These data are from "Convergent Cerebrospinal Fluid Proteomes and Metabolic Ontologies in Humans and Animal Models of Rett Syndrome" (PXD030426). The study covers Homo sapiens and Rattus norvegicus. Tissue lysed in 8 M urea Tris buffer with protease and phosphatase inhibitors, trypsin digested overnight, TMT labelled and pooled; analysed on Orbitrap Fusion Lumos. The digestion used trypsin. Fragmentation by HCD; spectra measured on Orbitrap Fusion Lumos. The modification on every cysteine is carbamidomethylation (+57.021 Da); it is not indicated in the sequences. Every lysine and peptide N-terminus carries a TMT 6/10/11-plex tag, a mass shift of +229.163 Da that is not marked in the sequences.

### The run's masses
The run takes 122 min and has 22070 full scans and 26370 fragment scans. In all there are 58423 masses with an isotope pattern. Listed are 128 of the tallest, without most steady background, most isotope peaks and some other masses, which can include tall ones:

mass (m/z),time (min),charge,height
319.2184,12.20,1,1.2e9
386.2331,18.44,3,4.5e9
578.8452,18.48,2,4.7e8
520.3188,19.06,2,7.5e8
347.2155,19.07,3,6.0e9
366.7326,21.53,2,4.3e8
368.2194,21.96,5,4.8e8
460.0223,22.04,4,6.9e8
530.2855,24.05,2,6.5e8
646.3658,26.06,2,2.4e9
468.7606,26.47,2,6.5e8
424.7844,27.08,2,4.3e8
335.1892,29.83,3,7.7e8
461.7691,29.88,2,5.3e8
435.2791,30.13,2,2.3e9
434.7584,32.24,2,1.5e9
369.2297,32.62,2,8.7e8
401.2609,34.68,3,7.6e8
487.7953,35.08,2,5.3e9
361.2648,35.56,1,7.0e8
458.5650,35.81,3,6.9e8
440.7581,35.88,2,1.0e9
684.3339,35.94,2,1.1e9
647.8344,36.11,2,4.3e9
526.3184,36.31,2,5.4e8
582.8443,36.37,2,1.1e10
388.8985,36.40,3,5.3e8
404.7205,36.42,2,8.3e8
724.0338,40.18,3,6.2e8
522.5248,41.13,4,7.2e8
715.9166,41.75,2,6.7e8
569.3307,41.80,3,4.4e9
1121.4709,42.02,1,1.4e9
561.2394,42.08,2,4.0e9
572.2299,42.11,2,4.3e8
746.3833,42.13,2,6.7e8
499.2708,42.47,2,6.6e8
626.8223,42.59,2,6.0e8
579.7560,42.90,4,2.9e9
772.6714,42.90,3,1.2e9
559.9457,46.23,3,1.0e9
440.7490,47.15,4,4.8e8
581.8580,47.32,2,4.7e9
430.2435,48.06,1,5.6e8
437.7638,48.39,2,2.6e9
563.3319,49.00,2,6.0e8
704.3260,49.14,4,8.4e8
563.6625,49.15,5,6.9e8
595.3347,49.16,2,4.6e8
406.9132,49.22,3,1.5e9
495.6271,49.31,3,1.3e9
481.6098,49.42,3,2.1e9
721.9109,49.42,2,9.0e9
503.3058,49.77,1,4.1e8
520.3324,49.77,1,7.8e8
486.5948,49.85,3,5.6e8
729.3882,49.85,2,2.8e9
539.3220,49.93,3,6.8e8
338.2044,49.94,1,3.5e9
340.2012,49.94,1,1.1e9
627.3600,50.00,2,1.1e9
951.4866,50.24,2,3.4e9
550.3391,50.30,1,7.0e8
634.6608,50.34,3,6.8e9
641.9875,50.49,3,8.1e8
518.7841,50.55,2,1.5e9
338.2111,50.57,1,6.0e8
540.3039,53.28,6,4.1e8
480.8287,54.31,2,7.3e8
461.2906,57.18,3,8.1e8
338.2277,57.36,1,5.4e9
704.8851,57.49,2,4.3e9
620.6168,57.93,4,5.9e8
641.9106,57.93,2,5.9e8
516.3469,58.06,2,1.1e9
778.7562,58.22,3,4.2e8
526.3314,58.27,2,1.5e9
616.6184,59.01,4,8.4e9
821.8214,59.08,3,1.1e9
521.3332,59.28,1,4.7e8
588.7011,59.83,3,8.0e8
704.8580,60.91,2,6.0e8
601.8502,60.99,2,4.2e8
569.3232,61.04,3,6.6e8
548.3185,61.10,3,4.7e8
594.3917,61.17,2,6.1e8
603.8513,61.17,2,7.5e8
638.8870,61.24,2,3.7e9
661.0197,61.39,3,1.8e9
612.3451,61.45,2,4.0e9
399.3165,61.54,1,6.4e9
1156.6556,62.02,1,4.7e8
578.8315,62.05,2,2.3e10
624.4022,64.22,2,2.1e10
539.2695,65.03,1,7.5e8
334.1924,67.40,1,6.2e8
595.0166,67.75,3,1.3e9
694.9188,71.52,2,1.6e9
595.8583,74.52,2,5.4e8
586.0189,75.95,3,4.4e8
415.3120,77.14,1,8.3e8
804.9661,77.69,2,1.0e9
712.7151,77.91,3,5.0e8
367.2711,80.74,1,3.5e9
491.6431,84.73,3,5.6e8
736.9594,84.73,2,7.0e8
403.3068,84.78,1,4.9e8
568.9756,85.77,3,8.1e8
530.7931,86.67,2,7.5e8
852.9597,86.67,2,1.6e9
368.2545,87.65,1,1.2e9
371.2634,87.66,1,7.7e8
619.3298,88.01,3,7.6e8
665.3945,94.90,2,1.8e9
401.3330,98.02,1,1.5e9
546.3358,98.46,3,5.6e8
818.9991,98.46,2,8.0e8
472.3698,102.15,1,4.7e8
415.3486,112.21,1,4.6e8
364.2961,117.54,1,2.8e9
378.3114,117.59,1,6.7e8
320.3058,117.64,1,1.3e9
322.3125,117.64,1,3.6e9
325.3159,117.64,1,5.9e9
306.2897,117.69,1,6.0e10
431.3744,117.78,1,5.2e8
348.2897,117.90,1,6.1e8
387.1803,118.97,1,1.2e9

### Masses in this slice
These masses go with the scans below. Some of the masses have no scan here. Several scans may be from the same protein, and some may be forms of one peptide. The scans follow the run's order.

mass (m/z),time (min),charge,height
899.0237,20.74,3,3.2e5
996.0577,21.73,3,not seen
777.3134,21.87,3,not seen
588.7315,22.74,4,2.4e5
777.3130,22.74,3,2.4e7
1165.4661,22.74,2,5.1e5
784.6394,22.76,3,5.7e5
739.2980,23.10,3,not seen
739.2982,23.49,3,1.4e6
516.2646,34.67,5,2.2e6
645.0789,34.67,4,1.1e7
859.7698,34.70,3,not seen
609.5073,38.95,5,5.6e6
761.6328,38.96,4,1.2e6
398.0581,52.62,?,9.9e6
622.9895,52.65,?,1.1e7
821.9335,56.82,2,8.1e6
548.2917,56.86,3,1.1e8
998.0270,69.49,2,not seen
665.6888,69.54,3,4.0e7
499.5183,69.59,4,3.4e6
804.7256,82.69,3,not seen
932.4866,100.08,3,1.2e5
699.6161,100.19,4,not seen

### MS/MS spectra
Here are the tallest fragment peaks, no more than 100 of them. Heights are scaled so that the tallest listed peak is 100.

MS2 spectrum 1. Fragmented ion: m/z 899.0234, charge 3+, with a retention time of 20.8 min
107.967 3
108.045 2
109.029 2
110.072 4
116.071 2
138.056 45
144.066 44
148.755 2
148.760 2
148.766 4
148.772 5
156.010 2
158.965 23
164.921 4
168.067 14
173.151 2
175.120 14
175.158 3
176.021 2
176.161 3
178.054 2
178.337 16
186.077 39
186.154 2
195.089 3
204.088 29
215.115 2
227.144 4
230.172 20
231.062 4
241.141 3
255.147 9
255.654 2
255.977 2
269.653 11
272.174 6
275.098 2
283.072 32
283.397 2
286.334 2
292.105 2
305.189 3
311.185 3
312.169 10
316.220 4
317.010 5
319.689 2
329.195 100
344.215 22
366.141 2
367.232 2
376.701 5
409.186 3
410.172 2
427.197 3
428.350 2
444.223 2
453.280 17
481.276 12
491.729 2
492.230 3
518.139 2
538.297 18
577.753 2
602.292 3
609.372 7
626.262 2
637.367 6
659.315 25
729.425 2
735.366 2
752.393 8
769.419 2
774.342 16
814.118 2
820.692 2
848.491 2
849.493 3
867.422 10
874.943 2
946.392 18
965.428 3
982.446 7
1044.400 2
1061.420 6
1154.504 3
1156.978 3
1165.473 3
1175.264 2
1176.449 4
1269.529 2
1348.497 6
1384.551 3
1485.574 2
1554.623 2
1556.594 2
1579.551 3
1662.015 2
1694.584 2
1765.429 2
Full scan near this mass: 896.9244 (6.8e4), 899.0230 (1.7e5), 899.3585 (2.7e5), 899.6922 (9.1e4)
Peptide candidates:
- NHGVDDDGDDDGDDGGT[Glycan:O-HexNAc1Hex1]DGPR	90%
Protein: SPARC-like protein 1 (SPARCL1, Q14515, Homo sapiens)
Peak labels:
H immonium: 110.072
HexNAc fragment oxonium: 138.056
HexNAc fragment oxonium: 144.066
HexNAc-2H2O oxonium: 168.067
y_1: 175.120
HexNAc-H2O oxonium: 186.077
internal HG: 195.089
HexNAc oxonium: 204.088
tag ion: 230.172
internal DD: 231.062
b_2^2: 241.141
y_2-NH3: 255.147
b_3^2: 269.653
y_2: 272.174
y_3-H2O: 311.185
y_3-NH3: 312.169
a_1: 316.220
y_3: 329.195
b_1: 344.215
HexHexNAc oxonium: 366.141
b_5^2: 376.701
internal HGVD: 409.186
y_4-NH3: 427.197
y_4: 444.223
a_2: 453.280
b_2: 481.276
b_7^2: 491.729
b_3: 538.297
b_9^2: 577.753
y_6: 602.292
a_4: 609.372
b_10-H2O^2: 626.262
b_4: 637.367
y_7: 659.315
b_5-NH3: 735.366
b_5: 752.393
y_8: 774.342
b_6: 867.422
y_10: 946.392
b_7-NH3: 965.428
b_7: 982.446
y_11-NH3: 1044.400
y_11: 1061.420
b_9: 1154.504
Y0^2: 1165.473
y_12: 1176.449
b_10: 1269.529
y_14: 1348.497
b_11: 1384.551
b_13: 1556.594

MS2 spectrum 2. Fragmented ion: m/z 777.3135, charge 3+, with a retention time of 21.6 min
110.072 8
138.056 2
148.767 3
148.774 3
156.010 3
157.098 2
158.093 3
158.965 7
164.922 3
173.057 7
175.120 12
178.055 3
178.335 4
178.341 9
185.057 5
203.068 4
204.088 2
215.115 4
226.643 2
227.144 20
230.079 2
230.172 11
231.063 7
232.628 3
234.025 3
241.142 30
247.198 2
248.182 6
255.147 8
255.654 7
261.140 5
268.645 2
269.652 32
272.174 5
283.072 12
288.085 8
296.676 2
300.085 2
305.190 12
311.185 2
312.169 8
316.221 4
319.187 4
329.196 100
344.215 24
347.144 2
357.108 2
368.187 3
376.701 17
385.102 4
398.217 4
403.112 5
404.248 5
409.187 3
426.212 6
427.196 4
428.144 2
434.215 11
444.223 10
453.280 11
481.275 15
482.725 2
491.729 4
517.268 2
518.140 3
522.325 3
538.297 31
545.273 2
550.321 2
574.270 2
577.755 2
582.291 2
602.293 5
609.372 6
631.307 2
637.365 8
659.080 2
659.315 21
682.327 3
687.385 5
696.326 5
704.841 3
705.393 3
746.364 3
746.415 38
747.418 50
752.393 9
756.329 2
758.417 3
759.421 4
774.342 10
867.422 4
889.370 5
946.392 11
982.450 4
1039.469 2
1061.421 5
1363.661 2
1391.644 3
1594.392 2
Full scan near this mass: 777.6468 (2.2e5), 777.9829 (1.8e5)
Peptide candidates:
- NHGVDDDGDDDGDDGGTDGPR	99%
Protein: SPARC-like protein 1 (SPARCL1, Q14515, Homo sapiens)
Peak labels:
H immonium: 110.072
internal GV: 157.098
y_1-NH3: 158.093
internal DG: 173.057
y_1: 175.120
internal DD-CO: 203.068
internal DGG: 230.079
tag ion: 230.172
internal DD: 231.063
b_2-NH3^2: 232.628
b_2^2: 241.142
y_2-NH3: 255.147
b_3-NH3^2: 261.140
b_3^2: 269.652
y_2: 272.174
internal DDG: 288.085
y_3-H2O: 311.185
y_3-NH3: 312.169
a_1: 316.221
b_4^2: 319.187
y_3: 329.196
b_1: 344.215
b_5-NH3^2: 368.187
b_5^2: 376.701
internal DDDG: 403.112
internal HGVD: 409.187
y_4-H2O: 426.212
y_4-NH3: 427.196
b_6^2: 434.215
y_4: 444.223
a_2: 453.280
b_2: 481.275
b_7-H2O^2: 482.725
b_7^2: 491.729
b_3: 538.297
y_5: 545.273
b_9^2: 577.755
y_6: 602.293
a_4: 609.372
b_4: 637.365
y_7: 659.315
b_5: 752.393
y_8-H2O: 756.329
y_8: 774.342
b_6: 867.422
y_9: 889.370
y_10: 946.392
b_7: 982.450
b_8: 1039.469
y_11: 1061.421

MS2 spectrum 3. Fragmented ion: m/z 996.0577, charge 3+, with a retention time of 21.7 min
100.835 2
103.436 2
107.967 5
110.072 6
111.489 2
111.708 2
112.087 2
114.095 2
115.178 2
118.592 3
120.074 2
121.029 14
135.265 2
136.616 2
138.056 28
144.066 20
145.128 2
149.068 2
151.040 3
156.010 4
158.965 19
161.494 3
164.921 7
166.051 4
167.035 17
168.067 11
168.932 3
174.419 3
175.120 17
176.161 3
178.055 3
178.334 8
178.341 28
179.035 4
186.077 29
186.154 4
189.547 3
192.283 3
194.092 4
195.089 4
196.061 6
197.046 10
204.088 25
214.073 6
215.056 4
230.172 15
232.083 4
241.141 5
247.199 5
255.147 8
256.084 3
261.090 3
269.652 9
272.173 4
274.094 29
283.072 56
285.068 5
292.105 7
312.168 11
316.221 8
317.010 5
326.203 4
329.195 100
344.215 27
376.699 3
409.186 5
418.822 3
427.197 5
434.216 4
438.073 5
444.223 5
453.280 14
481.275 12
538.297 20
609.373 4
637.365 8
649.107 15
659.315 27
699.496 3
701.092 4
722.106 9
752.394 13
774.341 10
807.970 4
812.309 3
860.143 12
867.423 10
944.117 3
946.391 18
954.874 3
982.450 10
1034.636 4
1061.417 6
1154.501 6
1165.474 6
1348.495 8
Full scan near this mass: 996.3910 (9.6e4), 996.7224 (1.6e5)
Peptide candidates:
- NHGVDDDGDDDGDDGGT[Glycan:O-HexNAc1Hex1NeuAc1]DGPR	90%
Protein: SPARC-like protein 1 (SPARCL1, Q14515, Homo sapiens)
Peak labels:
H immonium: 110.072
R-NH3 immonium: 112.087
HexNAc fragment oxonium: 138.056
HexNAc fragment oxonium: 144.066
HexNAc-2H2O oxonium: 168.067
y_1: 175.120
HexNAc-H2O oxonium: 186.077
internal HG: 195.089
HexNAc oxonium: 204.088
tag ion: 230.172
b_2^2: 241.141
y_2-NH3: 255.147
b_3^2: 269.652
y_2: 272.173
NeuAc-H2O oxonium: 274.094
NeuAc oxonium: 292.105
y_3-NH3: 312.168
a_1: 316.221
y_3: 329.195
b_1: 344.215
b_5^2: 376.699
internal HGVD: 409.186
y_4-NH3: 427.197
b_6^2: 434.216
y_4: 444.223
a_2: 453.280
b_2: 481.275
b_3: 538.297
a_4: 609.373
b_4: 637.365
y_7: 659.315
b_5: 752.394
y_8: 774.341
b_6: 867.423
y_10: 946.391
b_7: 982.450
y_11: 1061.417
b_9: 1154.501
Y0^2: 1165.474
y_14: 1348.495

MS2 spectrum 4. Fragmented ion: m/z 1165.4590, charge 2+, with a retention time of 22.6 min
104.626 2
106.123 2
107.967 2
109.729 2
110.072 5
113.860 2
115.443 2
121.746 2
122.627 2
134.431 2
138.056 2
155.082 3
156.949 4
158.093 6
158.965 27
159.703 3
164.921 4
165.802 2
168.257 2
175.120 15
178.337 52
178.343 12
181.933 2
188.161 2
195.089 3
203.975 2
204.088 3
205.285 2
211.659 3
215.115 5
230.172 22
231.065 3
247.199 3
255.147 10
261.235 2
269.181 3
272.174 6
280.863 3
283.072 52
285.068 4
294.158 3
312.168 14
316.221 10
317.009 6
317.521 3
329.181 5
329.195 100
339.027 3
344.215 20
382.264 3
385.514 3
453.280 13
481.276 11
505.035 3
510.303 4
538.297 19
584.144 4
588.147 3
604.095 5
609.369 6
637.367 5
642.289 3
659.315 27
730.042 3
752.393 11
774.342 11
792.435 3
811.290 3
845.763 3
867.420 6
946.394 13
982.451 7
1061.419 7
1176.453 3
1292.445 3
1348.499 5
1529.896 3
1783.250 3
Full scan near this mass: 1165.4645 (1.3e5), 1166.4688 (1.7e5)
Same neutral mass as scan 2, at another charge. Recurring here: that scan's b_7, y_1, y_2, y_3, y_7, y_8, y_10 and y_11.
Peptide candidates:
- NHGVDDDGDDDGDDGGTDGPR	90%
Protein: SPARC-like protein 1 (SPARCL1, Q14515, Homo sapiens)
Peak labels:
H immonium: 110.072
internal GP: 155.082
y_1-NH3: 158.093
y_1: 175.120
internal HG: 195.089
tag ion: 230.172
internal DD: 231.065
y_2-NH3: 255.147
y_2: 272.174
internal HGV: 294.158
y_3-NH3: 312.168
a_1: 316.221
y_3: 329.195
b_1: 344.215
a_2: 453.280
b_2: 481.276
a_3: 510.303
b_3: 538.297
a_4: 609.369
b_4: 637.367
y_7-NH3: 642.289
y_7: 659.315
b_5: 752.393
y_8: 774.342
b_6: 867.420
y_10: 946.394
b_7: 982.451
y_11: 1061.419
y_12: 1176.453
y_14: 1348.499

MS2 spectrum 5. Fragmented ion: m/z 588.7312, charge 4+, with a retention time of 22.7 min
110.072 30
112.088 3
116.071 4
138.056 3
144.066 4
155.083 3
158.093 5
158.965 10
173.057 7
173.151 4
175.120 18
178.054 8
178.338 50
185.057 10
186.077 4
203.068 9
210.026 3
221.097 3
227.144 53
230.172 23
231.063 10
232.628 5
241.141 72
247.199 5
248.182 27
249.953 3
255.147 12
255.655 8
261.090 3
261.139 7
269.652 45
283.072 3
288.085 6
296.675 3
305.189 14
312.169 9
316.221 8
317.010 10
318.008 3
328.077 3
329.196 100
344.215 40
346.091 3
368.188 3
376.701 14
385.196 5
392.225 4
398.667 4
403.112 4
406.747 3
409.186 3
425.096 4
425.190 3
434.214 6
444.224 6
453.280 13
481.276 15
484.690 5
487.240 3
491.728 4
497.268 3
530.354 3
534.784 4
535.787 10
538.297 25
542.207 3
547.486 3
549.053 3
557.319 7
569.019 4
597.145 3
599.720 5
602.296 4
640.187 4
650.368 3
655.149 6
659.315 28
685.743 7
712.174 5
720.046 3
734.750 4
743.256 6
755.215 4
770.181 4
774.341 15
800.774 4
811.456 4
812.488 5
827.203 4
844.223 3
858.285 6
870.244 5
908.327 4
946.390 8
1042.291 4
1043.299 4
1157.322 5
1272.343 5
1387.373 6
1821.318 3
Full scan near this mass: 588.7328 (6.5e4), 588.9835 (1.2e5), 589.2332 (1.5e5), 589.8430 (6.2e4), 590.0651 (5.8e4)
Against scan 2, the neutral mass is about 21.98 Da heavier. The peaks in common include that scan's b_7^2, y_1, y_3, y_4, y_6, y_7, y_8 and y_10.
Peptide candidates:
- NHGVDDDGDDDGDDGGTDGPR + a sodium ion in place of a proton (+21.982 Da) (site open)	90%
Protein: SPARC-like protein 1 (SPARCL1, Q14515, Homo sapiens)
Peak labels:
H immonium: 110.072
R-NH3 immonium: 112.088
internal GP: 155.083
y_1-NH3: 158.093
internal DG: 173.057
y_1: 175.120
internal DD-CO: 203.068
tag ion: 230.172
internal DD: 231.063
b_2-NH3^2: 232.628
b_2^2: 241.141
y_2-NH3: 255.147
b_3-NH3^2: 261.139
b_3^2: 269.652
internal DDG: 288.085
y_3-NH3: 312.169
a_1: 316.221
y_3: 329.196
b_1: 344.215
internal DDD: 346.091
b_5-NH3^2: 368.188
b_5^2: 376.701
internal DDDG: 403.112
internal HGVD: 409.186
internal GDDD[Cation:Na]: 425.096
b_6^2: 434.214
y_4: 444.224
a_2: 453.280
b_2: 481.276
b_7^2: 491.728
b_3: 538.297
y_11^2: 542.207
y_12^2: 599.720
y_6: 602.296
y_7: 659.315
y_14^2: 685.743
y_15-NH3^2: 734.750
y_15^2: 743.256
y_8: 774.341
y_16^2: 800.774
y_17^2: 858.285
y_10: 946.390

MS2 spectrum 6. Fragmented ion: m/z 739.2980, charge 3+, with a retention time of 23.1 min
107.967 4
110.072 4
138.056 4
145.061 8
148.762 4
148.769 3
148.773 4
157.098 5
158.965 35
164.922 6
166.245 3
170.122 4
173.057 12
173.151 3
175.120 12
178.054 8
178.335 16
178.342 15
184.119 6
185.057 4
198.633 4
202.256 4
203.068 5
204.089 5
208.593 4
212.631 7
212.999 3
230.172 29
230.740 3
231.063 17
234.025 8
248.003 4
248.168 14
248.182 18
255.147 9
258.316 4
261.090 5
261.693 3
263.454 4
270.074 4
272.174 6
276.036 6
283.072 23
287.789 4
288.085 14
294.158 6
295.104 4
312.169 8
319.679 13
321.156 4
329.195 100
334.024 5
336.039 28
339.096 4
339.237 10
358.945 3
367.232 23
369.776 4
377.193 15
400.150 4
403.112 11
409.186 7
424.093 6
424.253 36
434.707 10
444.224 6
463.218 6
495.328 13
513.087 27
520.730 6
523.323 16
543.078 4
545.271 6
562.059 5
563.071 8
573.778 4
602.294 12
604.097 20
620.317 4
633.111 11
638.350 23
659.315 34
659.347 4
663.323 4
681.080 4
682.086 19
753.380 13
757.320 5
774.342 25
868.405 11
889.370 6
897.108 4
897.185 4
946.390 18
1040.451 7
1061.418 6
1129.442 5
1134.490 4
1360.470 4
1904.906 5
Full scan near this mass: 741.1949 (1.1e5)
Compared with scan 4, this peptide measures about 114.03 Da lighter. Shared peaks include that scan's y_1, y_2, y_3, y_7, y_8, y_10 and y_11. Moved by the same mass: scan 4's b_4 to 523.323 (b_3 here), b_5 to 638.350 (b_4 here), b_6 to 753.380 (b_5 here), b_7 to 868.405 (b_6 here).
Peptide candidates:
- HGVDDDGDDDGDDGGTDGPR	99%
Protein: SPARC-like protein 1 (SPARCL1, Q14515, Homo sapiens)
Peak labels:
H immonium: 110.072
internal DG-CO: 145.061
internal GV: 157.098
internal DG: 173.057
y_1: 175.120
b_1^2: 184.119
internal DD-CO: 203.068
b_2^2: 212.631
tag ion: 230.172
internal DD: 231.063
y_2-NH3: 255.147
y_2: 272.174
internal DDG: 288.085
y_3-NH3: 312.169
b_4^2: 319.679
y_7-H2O^2: 321.156
y_3: 329.195
a_1: 339.237
b_1: 367.232
b_5^2: 377.193
internal DDDG: 403.112
b_2: 424.253
b_6^2: 434.707
y_4: 444.224
b_7^2: 463.218
a_3: 495.328
b_8^2: 520.730
b_3: 523.323
y_5: 545.271
y_6: 602.294
b_4: 638.350
y_7: 659.315
b_5: 753.380
y_8-NH3: 757.320
y_8: 774.342
b_6: 868.405
y_9: 889.370
y_10: 946.390
b_8: 1040.451
y_11: 1061.418

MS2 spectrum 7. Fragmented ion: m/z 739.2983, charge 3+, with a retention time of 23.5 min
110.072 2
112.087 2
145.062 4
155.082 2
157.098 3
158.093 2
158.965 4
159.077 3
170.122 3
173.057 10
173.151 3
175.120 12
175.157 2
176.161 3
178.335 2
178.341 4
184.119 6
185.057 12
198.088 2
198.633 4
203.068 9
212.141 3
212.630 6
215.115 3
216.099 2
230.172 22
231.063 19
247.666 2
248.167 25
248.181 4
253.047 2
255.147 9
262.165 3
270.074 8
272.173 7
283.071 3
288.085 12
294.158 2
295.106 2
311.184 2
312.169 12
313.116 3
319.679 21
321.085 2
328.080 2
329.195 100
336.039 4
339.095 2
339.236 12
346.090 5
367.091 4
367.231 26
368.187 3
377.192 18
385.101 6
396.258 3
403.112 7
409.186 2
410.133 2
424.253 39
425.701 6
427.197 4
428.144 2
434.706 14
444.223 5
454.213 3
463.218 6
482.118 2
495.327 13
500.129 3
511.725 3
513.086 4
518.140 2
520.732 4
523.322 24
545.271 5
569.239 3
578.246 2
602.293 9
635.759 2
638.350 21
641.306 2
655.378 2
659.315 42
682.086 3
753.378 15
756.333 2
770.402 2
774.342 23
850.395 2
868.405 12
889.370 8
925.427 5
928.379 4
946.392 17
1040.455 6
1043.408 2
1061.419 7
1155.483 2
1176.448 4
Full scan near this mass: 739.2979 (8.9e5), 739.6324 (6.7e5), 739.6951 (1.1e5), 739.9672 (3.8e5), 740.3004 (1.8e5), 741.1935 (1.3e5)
Same precursor as scan 6 and at about the same time. The peaks in common include that scan's y_4, y_5, y_6, y_7, y_8, y_9, y_10 and y_11.
Peptide candidates:
- HGVDDDGDDDGDDGGTDGPR	99%
Protein: SPARC-like protein 1 (SPARCL1, Q14515, Homo sapiens)
Peak labels:
H immonium: 110.072
R-NH3 immonium: 112.087
internal DG-CO: 145.062
internal GP: 155.082
internal GV: 157.098
y_1-NH3: 158.093
internal GT: 159.077
internal DG: 173.057
y_1: 175.120
b_1^2: 184.119
internal GGT-H2O: 198.088
internal DD-CO: 203.068
b_2^2: 212.630
internal GGT: 216.099
tag ion: 230.172
internal DD: 231.063
y_2-NH3: 255.147
b_3^2: 262.165
y_2: 272.173
internal DDG: 288.085
y_3-H2O: 311.184
y_3-NH3: 312.169
b_4^2: 319.679
y_3: 329.195
a_1: 339.236
internal DDD: 346.090
b_1: 367.231
b_5-H2O^2: 368.187
b_5^2: 377.192
a_2: 396.258
internal DDDG: 403.112
b_2: 424.253
b_6-H2O^2: 425.701
y_4-NH3: 427.197
b_6^2: 434.706
y_4: 444.223
b_7-H2O^2: 454.213
b_7^2: 463.218
a_3: 495.327
b_8-H2O^2: 511.725
b_8^2: 520.732
b_3: 523.322
y_5: 545.271
b_9-H2O^2: 569.239
b_9^2: 578.246
y_6: 602.293
b_10^2: 635.759
b_4: 638.350
y_7-H2O: 641.306
y_7: 659.315
b_5: 753.378
y_8-H2O: 756.333
y_8: 774.342
b_6-H2O: 850.395
b_6: 868.405
y_9: 889.370
b_7: 925.427
y_10-H2O: 928.379
y_10: 946.392
b_8: 1040.455
y_11-H2O: 1043.408
y_11: 1061.419
b_9: 1155.483
y_12: 1176.448

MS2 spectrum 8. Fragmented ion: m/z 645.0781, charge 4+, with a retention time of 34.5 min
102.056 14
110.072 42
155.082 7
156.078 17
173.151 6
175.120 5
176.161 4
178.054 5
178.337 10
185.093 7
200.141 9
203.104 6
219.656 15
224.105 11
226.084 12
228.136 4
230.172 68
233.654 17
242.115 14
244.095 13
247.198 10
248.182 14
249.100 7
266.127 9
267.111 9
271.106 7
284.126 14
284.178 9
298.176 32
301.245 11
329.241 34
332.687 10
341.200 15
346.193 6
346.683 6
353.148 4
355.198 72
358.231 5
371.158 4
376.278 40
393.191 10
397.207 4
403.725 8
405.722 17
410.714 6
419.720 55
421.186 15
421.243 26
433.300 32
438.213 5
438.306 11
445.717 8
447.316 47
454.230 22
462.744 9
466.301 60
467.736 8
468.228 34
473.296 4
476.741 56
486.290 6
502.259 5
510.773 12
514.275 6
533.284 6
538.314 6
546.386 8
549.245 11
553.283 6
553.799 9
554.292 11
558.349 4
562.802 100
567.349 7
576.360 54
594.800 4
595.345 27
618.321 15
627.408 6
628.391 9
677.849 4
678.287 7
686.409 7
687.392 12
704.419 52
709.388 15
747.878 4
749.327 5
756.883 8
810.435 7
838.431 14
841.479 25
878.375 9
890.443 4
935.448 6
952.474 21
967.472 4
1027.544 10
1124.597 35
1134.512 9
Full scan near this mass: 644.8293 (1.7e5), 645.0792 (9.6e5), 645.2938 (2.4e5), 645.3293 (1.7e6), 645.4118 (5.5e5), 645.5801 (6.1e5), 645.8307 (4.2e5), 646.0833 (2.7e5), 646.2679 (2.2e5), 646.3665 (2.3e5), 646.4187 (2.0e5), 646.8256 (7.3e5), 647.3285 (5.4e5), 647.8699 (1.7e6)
Peptide candidates:
- VHENENIGTTEPGEHQEAK	99%
Protein: SPARC-like protein 1 (SPARCL1, Q14515, Homo sapiens)
Peak labels:
E immonium: 102.056
H immonium: 110.072
internal PG: 155.082
internal TT-H2O: 185.093
internal NI-CO: 200.141
internal TT: 203.104
internal EN-H2O: 226.084
internal NI: 228.136
tag ion: 230.172
b_2^2: 233.654
internal EN: 244.095
internal HE-H2O: 249.100
internal HQ: 266.127
internal HE: 267.111
internal EPG: 284.126
b_3^2: 298.176
a_1: 301.245
b_1: 329.241
b_4-H2O^2: 346.193
b_4-NH3^2: 346.683
b_4^2: 355.198
y_1: 376.278
b_5-H2O^2: 410.714
b_5^2: 419.720
internal PGEH: 421.186
y_5^2: 421.243
a_2: 438.306
y_2: 447.316
b_2: 466.301
b_6-H2O^2: 467.736
b_6-NH3^2: 468.228
b_6^2: 476.741
y_7^2: 514.275
b_7^2: 533.284
internal PGEHQ: 549.245
b_8-NH3^2: 553.283
y_8-H2O^2: 553.799
y_8-NH3^2: 554.292
y_3-H2O: 558.349
y_8^2: 562.802
a_3: 567.349
y_3: 576.360
b_3: 595.345
y_9-H2O^2: 618.321
y_10^2: 677.849
internal PGEHQE: 678.287
y_4-H2O: 686.409
y_4-NH3: 687.392
y_4: 704.419
b_4: 709.388
y_12-H2O^2: 747.878
y_12^2: 756.883
a_5: 810.435
b_5: 838.431
y_5: 841.479
b_6-NH3: 935.448
b_6: 952.474
y_7: 1027.544
y_8: 1124.597

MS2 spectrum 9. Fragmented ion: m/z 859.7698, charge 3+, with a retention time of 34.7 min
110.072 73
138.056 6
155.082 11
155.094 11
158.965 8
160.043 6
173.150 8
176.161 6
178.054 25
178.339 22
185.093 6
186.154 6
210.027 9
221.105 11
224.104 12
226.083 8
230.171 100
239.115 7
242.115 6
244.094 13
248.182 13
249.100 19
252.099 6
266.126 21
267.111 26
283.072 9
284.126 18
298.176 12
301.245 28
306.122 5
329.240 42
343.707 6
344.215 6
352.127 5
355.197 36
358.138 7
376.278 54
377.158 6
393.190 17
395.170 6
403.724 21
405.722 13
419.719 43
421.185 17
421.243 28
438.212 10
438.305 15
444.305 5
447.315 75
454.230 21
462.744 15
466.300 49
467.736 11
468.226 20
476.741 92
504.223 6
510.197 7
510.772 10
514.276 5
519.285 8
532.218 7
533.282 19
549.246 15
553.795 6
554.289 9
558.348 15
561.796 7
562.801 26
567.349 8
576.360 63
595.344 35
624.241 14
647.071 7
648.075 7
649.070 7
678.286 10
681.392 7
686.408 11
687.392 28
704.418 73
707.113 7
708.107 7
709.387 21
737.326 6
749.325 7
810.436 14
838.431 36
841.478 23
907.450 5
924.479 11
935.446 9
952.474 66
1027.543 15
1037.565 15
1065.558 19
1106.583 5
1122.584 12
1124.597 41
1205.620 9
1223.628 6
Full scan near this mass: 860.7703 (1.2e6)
The same neutral mass as scan 8, at another charge and at about the same time. Shared peaks include scan 8's y_3, y_4, y_5, y_5^2, y_7, y_7^2, y_8 and y_8^2.
Peptide candidates:
- VHENENIGTTEPGEHQEAK	99%
Protein: SPARC-like protein 1 (SPARCL1, Q14515, Homo sapiens)
Peak labels:
H immonium: 110.072
internal PG: 155.082
internal EN-H2O: 226.083
tag ion: 230.171
internal HE-CO: 239.115
internal EN: 244.094
internal HE-H2O: 249.100
internal HQ: 266.126
internal HE: 267.111
internal EPG: 284.126
b_3^2: 298.176
a_1: 301.245
b_1: 329.240
y_4-H2O^2: 343.707
b_4^2: 355.197
internal NEN: 358.138
y_1: 376.278
internal EHQ-H2O: 377.158
internal EHQ: 395.170
b_5^2: 419.719
internal PGEH: 421.185
y_5^2: 421.243
a_2: 438.305
y_2: 447.315
b_2: 466.300
b_6-H2O^2: 467.736
b_6-NH3^2: 468.226
b_6^2: 476.741
internal HENE: 510.197
y_7^2: 514.276
b_7^2: 533.282
internal PGEHQ: 549.246
y_8-H2O^2: 553.795
y_8-NH3^2: 554.289
y_3-H2O: 558.348
b_8^2: 561.796
y_8^2: 562.801
a_3: 567.349
y_3: 576.360
b_3: 595.344
internal PGEHQE: 678.286
a_4: 681.392
y_4-H2O: 686.408
y_4-NH3: 687.392
y_4: 704.418
b_4: 709.387
a_5: 810.436
b_5: 838.431
y_5: 841.478
a_6: 924.479
b_6-NH3: 935.446
b_6: 952.474
y_7: 1027.543
a_7: 1037.565
b_7: 1065.558
y_8-H2O: 1106.583
b_8: 1122.584
y_8: 1124.597
b_9-H2O: 1205.620
b_9: 1223.628

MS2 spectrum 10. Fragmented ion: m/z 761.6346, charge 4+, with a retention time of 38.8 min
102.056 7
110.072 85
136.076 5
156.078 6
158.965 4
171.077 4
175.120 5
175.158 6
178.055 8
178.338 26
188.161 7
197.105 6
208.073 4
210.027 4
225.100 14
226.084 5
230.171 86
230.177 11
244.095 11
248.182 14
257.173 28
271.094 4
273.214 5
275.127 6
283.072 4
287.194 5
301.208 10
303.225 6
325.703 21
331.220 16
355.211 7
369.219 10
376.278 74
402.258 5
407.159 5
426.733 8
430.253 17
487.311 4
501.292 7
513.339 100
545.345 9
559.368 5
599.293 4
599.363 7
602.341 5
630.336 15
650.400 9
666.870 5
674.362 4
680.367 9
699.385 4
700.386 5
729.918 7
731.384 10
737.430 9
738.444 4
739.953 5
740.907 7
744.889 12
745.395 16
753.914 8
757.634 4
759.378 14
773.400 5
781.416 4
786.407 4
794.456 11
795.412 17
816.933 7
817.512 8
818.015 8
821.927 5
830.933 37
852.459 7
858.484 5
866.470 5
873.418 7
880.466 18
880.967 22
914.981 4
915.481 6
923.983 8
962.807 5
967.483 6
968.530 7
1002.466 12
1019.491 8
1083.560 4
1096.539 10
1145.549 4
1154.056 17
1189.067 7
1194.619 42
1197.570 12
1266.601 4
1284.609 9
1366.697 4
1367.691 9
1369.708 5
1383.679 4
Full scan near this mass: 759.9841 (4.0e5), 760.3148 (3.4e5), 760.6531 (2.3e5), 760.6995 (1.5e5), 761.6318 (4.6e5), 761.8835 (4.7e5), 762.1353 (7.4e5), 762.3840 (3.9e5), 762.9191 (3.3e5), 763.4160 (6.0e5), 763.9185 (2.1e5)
Peptide candidates:
- AEAEENEKETAVSTEDDSHHK	99%
Protein: SPARC-like protein 1 (SPARCL1, Q14515, Homo sapiens)
Peak labels:
E immonium: 102.056
H immonium: 110.072
internal SH-CO: 197.105
internal SH: 225.100
internal EN-H2O: 226.084
tag ion: 230.171
internal EN: 244.095
y_2^2: 257.173
a_1: 273.214
internal HH: 275.127
b_1: 301.208
y_3^2: 325.703
y_4^2: 369.219
y_1: 376.278
a_2: 402.258
y_5^2: 426.733
b_2: 430.253
internal EK: 487.311
b_3: 501.292
y_2: 513.339
y_8^2: 599.293
a_4: 602.341
b_4: 630.336
y_3: 650.400
b_8^2: 680.367
a_5: 731.384
y_4: 737.430
b_9^2: 744.889
b_9^2+i: 745.395
b_5: 759.378
b_10-H2O^2: 786.407
b_10^2: 795.412
b_11-H2O^2: 821.927
b_11^2: 830.933
y_5: 852.459
b_6: 873.418
b_12^2: 880.466
b_12^2+i: 880.967
b_13-H2O^2: 914.981
b_13-H2O^2+i: 915.481
b_13^2: 923.983
y_6: 967.483
b_7: 1002.466
y_7: 1096.539
b_17-NH3^2: 1145.549
b_17^2: 1154.056
b_18-NH3^2: 1189.067
y_8: 1197.570
y_9-H2O: 1266.601
y_9: 1284.609
y_10: 1383.679

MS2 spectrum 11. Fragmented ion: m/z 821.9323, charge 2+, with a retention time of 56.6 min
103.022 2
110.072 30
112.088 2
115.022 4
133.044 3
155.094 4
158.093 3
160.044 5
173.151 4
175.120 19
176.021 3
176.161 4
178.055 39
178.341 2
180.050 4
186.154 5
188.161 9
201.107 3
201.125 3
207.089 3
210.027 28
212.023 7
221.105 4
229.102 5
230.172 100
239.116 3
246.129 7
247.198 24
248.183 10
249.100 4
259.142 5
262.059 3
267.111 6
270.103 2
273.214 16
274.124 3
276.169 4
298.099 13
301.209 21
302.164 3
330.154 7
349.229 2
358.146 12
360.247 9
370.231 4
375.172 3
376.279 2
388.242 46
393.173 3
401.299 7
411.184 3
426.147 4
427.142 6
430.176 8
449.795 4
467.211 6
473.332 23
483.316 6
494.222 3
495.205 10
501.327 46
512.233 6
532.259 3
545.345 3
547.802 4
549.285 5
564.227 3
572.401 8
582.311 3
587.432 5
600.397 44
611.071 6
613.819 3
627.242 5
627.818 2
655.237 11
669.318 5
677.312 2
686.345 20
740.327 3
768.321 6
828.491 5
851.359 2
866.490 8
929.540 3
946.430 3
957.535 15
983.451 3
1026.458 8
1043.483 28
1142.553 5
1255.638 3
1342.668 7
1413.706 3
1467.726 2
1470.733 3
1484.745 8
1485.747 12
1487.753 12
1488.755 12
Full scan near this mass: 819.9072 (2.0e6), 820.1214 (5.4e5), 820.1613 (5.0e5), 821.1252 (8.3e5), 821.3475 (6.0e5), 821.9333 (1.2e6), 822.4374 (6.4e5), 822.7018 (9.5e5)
Peptide candidates:
- ASLVPMEHCITR	99%
Protein: SPARC-like protein 1 (SPARCL1, Q14515, Homo sapiens)
Peak labels:
H immonium: 110.072
R-NH3 immonium: 112.088
C(cam) immonium: 133.044
y_1-NH3: 158.093
y_1: 175.120
internal PM-CO: 201.107
internal SL: 201.125
internal PM: 229.102
tag ion: 230.172
internal EH-CO: 239.116
internal CI-CO: 246.129
internal EH-H2O: 249.100
y_2-NH3: 259.142
internal EH: 267.111
internal HC-CO: 270.103
a_1: 273.214
internal CI: 274.124
y_2: 276.169
internal HC: 298.099
b_1: 301.209
internal PME: 358.146
a_2: 360.247
b_2-H2O: 370.231
internal CIT: 375.172
b_2: 388.242
internal HCI: 411.184
internal EHC: 427.142
a_3: 473.332
b_3-H2O: 483.316
internal PMEH: 495.205
b_3: 501.327
internal HCIT: 512.233
y_4-NH3: 532.259
b_8^2: 547.802
y_4: 549.285
a_4: 572.401
b_4: 600.397
b_9^2: 627.818
internal PMEHC: 655.237
y_5-NH3: 669.318
y_5: 686.345
internal PMEHCI: 768.321
b_6: 828.491
a_7: 929.540
y_7: 946.430
b_7: 957.535
y_8-NH3: 1026.458
y_8: 1043.483
y_9: 1142.553
y_10: 1255.638
y_11: 1342.668

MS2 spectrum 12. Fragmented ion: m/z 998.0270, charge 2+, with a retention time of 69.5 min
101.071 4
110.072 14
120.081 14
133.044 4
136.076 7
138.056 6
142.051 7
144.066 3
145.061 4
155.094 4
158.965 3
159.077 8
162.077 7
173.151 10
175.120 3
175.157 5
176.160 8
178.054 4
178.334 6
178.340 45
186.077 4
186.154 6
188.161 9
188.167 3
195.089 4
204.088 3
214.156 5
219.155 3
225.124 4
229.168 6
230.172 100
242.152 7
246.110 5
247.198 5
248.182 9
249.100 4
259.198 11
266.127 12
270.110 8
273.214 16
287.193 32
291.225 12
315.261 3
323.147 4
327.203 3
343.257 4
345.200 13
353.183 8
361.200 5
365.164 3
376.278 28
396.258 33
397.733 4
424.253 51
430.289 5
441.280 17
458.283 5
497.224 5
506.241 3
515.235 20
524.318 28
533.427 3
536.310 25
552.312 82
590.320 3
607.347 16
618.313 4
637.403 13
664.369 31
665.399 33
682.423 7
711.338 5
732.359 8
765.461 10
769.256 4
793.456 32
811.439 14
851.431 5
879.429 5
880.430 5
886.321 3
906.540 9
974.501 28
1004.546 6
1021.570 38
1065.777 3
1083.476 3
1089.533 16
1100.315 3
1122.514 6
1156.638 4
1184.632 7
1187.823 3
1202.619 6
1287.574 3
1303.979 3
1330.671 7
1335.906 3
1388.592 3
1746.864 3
Peptide candidates:
- GHQLQLDYFGACK	99%
Protein: SPARC-like protein 1 (SPARCL1, Q14515, Homo sapiens)
Peak labels:
Q immonium: 101.071
H immonium: 110.072
F immonium: 120.081
C(cam) immonium: 133.044
Y immonium: 136.076
internal QL-CO: 214.156
tag ion: 230.172
internal QL: 242.152
a_1: 259.198
internal HQ: 266.127
b_1: 287.193
y_1: 376.278
a_2: 396.258
b_2: 424.253
a_3: 524.318
y_2: 536.310
b_3: 552.312
y_3-NH3: 590.320
y_3: 607.347
a_4: 637.403
y_4: 664.369
b_4: 665.399
a_5: 765.461
b_5: 793.456
y_5: 811.439
b_6: 906.540
y_6: 974.501
b_7-NH3: 1004.546
b_7: 1021.570
y_7: 1089.533
a_8: 1156.638
b_8: 1184.632
y_8: 1202.619
y_9: 1330.671

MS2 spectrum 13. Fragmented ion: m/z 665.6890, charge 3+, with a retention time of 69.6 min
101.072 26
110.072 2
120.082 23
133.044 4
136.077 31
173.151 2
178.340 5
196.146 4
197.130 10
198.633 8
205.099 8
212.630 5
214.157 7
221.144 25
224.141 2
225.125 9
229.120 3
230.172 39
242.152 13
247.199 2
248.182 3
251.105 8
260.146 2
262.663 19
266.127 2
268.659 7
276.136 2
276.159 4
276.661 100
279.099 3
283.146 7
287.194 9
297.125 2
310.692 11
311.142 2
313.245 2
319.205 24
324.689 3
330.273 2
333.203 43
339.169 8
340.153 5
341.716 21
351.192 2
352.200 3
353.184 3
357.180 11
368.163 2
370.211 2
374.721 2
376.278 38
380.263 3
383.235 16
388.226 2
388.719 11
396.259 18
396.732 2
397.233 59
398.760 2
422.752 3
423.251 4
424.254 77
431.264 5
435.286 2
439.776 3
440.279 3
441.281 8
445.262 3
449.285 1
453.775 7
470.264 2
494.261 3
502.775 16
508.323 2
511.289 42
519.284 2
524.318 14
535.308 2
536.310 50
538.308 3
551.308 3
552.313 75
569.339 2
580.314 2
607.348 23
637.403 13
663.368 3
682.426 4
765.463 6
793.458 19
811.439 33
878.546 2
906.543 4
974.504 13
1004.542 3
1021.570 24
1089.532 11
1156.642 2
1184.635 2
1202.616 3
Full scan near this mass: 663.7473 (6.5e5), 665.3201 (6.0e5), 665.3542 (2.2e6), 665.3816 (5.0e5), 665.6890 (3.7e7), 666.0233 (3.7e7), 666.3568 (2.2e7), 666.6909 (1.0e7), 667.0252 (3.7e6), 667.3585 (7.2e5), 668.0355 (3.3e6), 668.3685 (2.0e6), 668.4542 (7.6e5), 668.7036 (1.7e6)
Same neutral mass as scan 12, in a different charge state and at about the same time. Shared peaks include scan 12's b_8, y_1, y_2, y_3, y_5, y_6, y_7 and y_8.
Peptide candidates:
- GHQLQLDYFGACK	99%
Protein: SPARC-like protein 1 (SPARCL1, Q14515, Homo sapiens)
Peak labels:
Q immonium: 101.072
H immonium: 110.072
F immonium: 120.082
C(cam) immonium: 133.044
Y immonium: 136.077
internal FG: 205.099
b_2^2: 212.630
internal QL-CO: 214.157
internal LD: 229.120
tag ion: 230.172
internal QL: 242.152
internal DY-CO: 251.105
y_2-NH3^2: 260.146
internal HQ: 266.127
y_2^2: 268.659
internal FGA: 276.136
b_3^2: 276.661
internal DY: 279.099
internal YF-CO: 283.146
b_1: 287.194
internal YF: 311.142
b_4-NH3^2: 324.689
b_4^2: 333.203
internal QLD: 357.180
internal YFG: 368.163
internal QLQ: 370.211
y_1: 376.278
b_5-H2O^2: 388.226
b_5-NH3^2: 388.719
a_2: 396.259
b_5^2: 397.233
b_2: 424.254
b_6-NH3^2: 445.262
b_6^2: 453.775
internal LQLD: 470.264
b_7-NH3^2: 502.775
b_7^2: 511.289
y_2-NH3: 519.284
a_3: 524.318
y_2: 536.310
b_3: 552.313
y_3: 607.348
a_5: 765.463
b_5: 793.458
y_5: 811.439
a_6: 878.546
b_6: 906.543
y_6: 974.504
b_7-NH3: 1004.542
b_7: 1021.570
y_7: 1089.532
a_8: 1156.642
b_8: 1184.635
y_8: 1202.616

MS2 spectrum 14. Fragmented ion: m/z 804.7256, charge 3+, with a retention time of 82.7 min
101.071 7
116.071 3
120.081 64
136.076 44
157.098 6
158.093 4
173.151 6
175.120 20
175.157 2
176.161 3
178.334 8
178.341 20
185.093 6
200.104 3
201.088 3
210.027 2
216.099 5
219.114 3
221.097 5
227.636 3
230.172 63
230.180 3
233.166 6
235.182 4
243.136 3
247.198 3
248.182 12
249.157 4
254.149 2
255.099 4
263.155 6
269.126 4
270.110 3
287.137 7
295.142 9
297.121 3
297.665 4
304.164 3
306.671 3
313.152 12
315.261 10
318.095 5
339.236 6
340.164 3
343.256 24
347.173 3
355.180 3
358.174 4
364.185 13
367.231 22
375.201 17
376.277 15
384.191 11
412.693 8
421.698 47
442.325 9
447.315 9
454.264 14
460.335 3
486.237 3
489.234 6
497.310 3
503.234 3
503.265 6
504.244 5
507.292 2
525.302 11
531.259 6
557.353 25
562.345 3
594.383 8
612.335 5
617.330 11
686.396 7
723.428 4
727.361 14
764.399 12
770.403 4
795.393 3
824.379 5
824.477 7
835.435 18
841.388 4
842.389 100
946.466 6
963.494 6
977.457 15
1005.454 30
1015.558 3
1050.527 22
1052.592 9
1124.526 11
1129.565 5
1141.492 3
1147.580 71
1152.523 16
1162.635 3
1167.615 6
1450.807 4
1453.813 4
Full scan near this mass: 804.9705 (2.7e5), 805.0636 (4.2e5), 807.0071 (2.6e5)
Peptide candidates:
- HSASDDYFIPSQAFLEAER	99%
Protein: SPARC-like protein 1 (SPARCL1, Q14515, Homo sapiens)
Peak labels:
Q immonium: 101.071
F immonium: 120.081
Y immonium: 136.076
internal PS-CO: 157.098
y_1-NH3: 158.093
y_1: 175.120
internal PS: 185.093
internal QA: 200.104
internal EA: 201.088
internal SQ: 216.099
internal AF: 219.114
b_2^2: 227.636
tag ion: 230.172
internal LE: 243.136
b_3-H2O^2: 254.149
b_3^2: 263.155
y_2-NH3: 287.137
internal PSQ-H2O: 295.142
b_4-H2O^2: 297.665
y_2: 304.164
b_4^2: 306.671
internal PSQ: 313.152
internal SDD: 318.095
a_1: 339.236
internal QAF: 347.173
b_5-H2O^2: 355.180
y_3-NH3: 358.174
b_5^2: 364.185
b_1: 367.231
y_3: 375.201
internal PSQA: 384.191
b_6-H2O^2: 412.693
b_6^2: 421.698
b_2: 454.264
y_4-H2O: 486.237
a_3: 497.310
b_7^2: 503.234
y_4: 504.244
b_3-H2O: 507.292
b_3: 525.302
internal PSQAF: 531.259
b_4: 612.335
y_5: 617.330
b_5: 727.361
y_6: 764.399
b_6-H2O: 824.379
y_7: 835.435
b_6: 842.389
y_8-NH3: 946.466
y_8: 963.494
a_7: 977.457
b_7: 1005.454
y_9: 1050.527
a_8: 1124.526
y_10-H2O: 1129.565
y_10: 1147.580
b_8: 1152.523

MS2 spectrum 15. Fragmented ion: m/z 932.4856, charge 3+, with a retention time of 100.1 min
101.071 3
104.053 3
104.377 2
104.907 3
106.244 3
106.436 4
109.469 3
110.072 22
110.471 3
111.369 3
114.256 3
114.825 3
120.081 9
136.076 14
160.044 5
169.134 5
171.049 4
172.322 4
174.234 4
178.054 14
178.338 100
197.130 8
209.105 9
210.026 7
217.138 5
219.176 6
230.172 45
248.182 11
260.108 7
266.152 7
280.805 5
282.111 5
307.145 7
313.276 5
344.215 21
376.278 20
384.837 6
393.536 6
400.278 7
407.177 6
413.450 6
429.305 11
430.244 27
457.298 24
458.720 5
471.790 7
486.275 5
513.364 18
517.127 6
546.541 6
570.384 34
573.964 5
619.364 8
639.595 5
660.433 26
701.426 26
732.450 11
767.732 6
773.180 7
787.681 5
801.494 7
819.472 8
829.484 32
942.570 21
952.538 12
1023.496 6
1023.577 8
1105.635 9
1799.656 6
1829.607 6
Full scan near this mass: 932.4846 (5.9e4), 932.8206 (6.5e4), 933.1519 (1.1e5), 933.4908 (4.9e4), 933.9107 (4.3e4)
Peptide candidates:
- NILMQLYEANSEHAGYLNEK	99%
Protein: SPARC-like protein 1 (SPARCL1, Q14515, Homo sapiens)
Peak labels:
Q immonium: 101.071
M immonium: 104.053
H immonium: 110.072
Y immonium: 136.076
tag ion: 230.172
b_1: 344.215
y_1: 376.278
a_2: 429.305
b_2: 457.298
internal ILMQ: 486.275
b_3: 570.384
y_3: 619.364
b_4: 701.426
y_4: 732.450
a_5: 801.494
b_5: 829.484
b_6: 942.570
y_6: 952.538
y_7: 1023.577
b_7: 1105.635

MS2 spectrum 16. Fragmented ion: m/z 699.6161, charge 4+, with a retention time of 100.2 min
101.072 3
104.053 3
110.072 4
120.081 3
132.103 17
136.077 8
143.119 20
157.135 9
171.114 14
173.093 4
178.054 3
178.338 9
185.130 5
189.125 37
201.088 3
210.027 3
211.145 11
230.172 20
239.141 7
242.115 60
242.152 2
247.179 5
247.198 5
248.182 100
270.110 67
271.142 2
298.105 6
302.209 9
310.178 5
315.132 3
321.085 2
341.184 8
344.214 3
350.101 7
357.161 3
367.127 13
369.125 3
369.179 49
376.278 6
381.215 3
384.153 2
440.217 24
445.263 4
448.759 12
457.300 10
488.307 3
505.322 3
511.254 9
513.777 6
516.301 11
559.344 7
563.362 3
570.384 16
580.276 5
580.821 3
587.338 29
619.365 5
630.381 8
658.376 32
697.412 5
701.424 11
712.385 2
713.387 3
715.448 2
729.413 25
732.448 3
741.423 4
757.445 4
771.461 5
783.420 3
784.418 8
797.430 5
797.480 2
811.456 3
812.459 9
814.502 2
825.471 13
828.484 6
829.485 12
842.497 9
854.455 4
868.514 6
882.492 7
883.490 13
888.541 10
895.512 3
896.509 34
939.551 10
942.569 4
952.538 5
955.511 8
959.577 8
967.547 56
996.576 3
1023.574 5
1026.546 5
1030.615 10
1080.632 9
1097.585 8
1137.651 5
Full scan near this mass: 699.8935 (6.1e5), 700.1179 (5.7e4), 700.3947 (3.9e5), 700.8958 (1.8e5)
The same neutral mass as scan 15, at another charge and at about the same time. Shared peaks include that scan's b_4, b_5, b_6, y_1, y_3, y_4, y_6 and y_7.
Peptide candidates:
- NILMQLYEANSEHAGYLNEK	90%
Protein: SPARC-like protein 1 (SPARCL1, Q14515, Homo sapiens)
Peak labels:
Q immonium: 101.072
M immonium: 104.053
H immonium: 110.072
Y immonium: 136.077
tag ion: 230.172
b_1: 344.214
y_1: 376.278
b_2: 457.300
y_2: 505.322
b_3: 570.384
y_8^2: 580.821
y_3: 619.365
b_4: 701.424
y_4: 732.448
b_5-NH3: 812.459
b_5: 829.485
y_5: 895.512
b_6: 942.569
y_6: 952.538
y_7: 1023.574

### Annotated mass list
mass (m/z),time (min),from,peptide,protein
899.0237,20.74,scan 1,NHGVDDDGDDDGDDGGT[Glycan:O-HexNAc1Hex1]DGPR,SPARCL1
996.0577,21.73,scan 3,NHGVDDDGDDDGDDGGT[Glycan:O-HexNAc1Hex1NeuAc1]DGPR,SPARCL1
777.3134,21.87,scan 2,NHGVDDDGDDDGDDGGTDGPR,SPARCL1
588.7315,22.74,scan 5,"NHGVDDDGDDDGDDGGTDGPR and a sodium ion in place of a proton (+21.982 Da), position not fixed by the fragments",SPARCL1
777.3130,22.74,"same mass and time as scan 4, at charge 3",NHGVDDDGDDDGDDGGTDGPR,SPARCL1
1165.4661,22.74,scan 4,NHGVDDDGDDDGDDGGTDGPR,SPARCL1
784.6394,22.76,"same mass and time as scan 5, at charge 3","NHGVDDDGDDDGDDGGTDGPR and a sodium ion in place of a proton (+21.982 Da), position not fixed by the fragments",SPARCL1
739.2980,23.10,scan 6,HGVDDDGDDDGDDGGTDGPR,SPARCL1
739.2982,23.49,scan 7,HGVDDDGDDDGDDGGTDGPR,SPARCL1
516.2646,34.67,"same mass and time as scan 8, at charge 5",VHENENIGTTEPGEHQEAK,SPARCL1
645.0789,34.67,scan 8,VHENENIGTTEPGEHQEAK,SPARCL1
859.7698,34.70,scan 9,VHENENIGTTEPGEHQEAK,SPARCL1
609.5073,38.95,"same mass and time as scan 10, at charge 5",AEAEENEKETAVSTEDDSHHK,SPARCL1
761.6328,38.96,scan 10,AEAEENEKETAVSTEDDSHHK,SPARCL1
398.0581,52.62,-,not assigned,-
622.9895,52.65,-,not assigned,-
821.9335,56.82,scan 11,ASLVPMEHCITR,SPARCL1
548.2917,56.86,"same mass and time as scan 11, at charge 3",ASLVPMEHCITR,SPARCL1
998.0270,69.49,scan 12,GHQLQLDYFGACK,SPARCL1
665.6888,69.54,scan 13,GHQLQLDYFGACK,SPARCL1
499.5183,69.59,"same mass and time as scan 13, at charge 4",GHQLQLDYFGACK,SPARCL1
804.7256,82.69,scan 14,HSASDDYFIPSQAFLEAER,SPARCL1
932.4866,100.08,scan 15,NILMQLYEANSEHAGYLNEK,SPARCL1
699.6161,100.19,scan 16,NILMQLYEANSEHAGYLNEK,SPARCL1

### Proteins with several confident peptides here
- Scans 1, 2, 3, 4, 5, 6, 7, 8, 9, 10, 11, 12, 13, 14, 15 and 16: 8 peptides of SPARC-like protein 1 (SPARCL1, Q14515, Homo sapiens). These scans cover residues 47-67, 334-373, 390-408, 498-510, 533-552 and 618-629 of its 664 residues.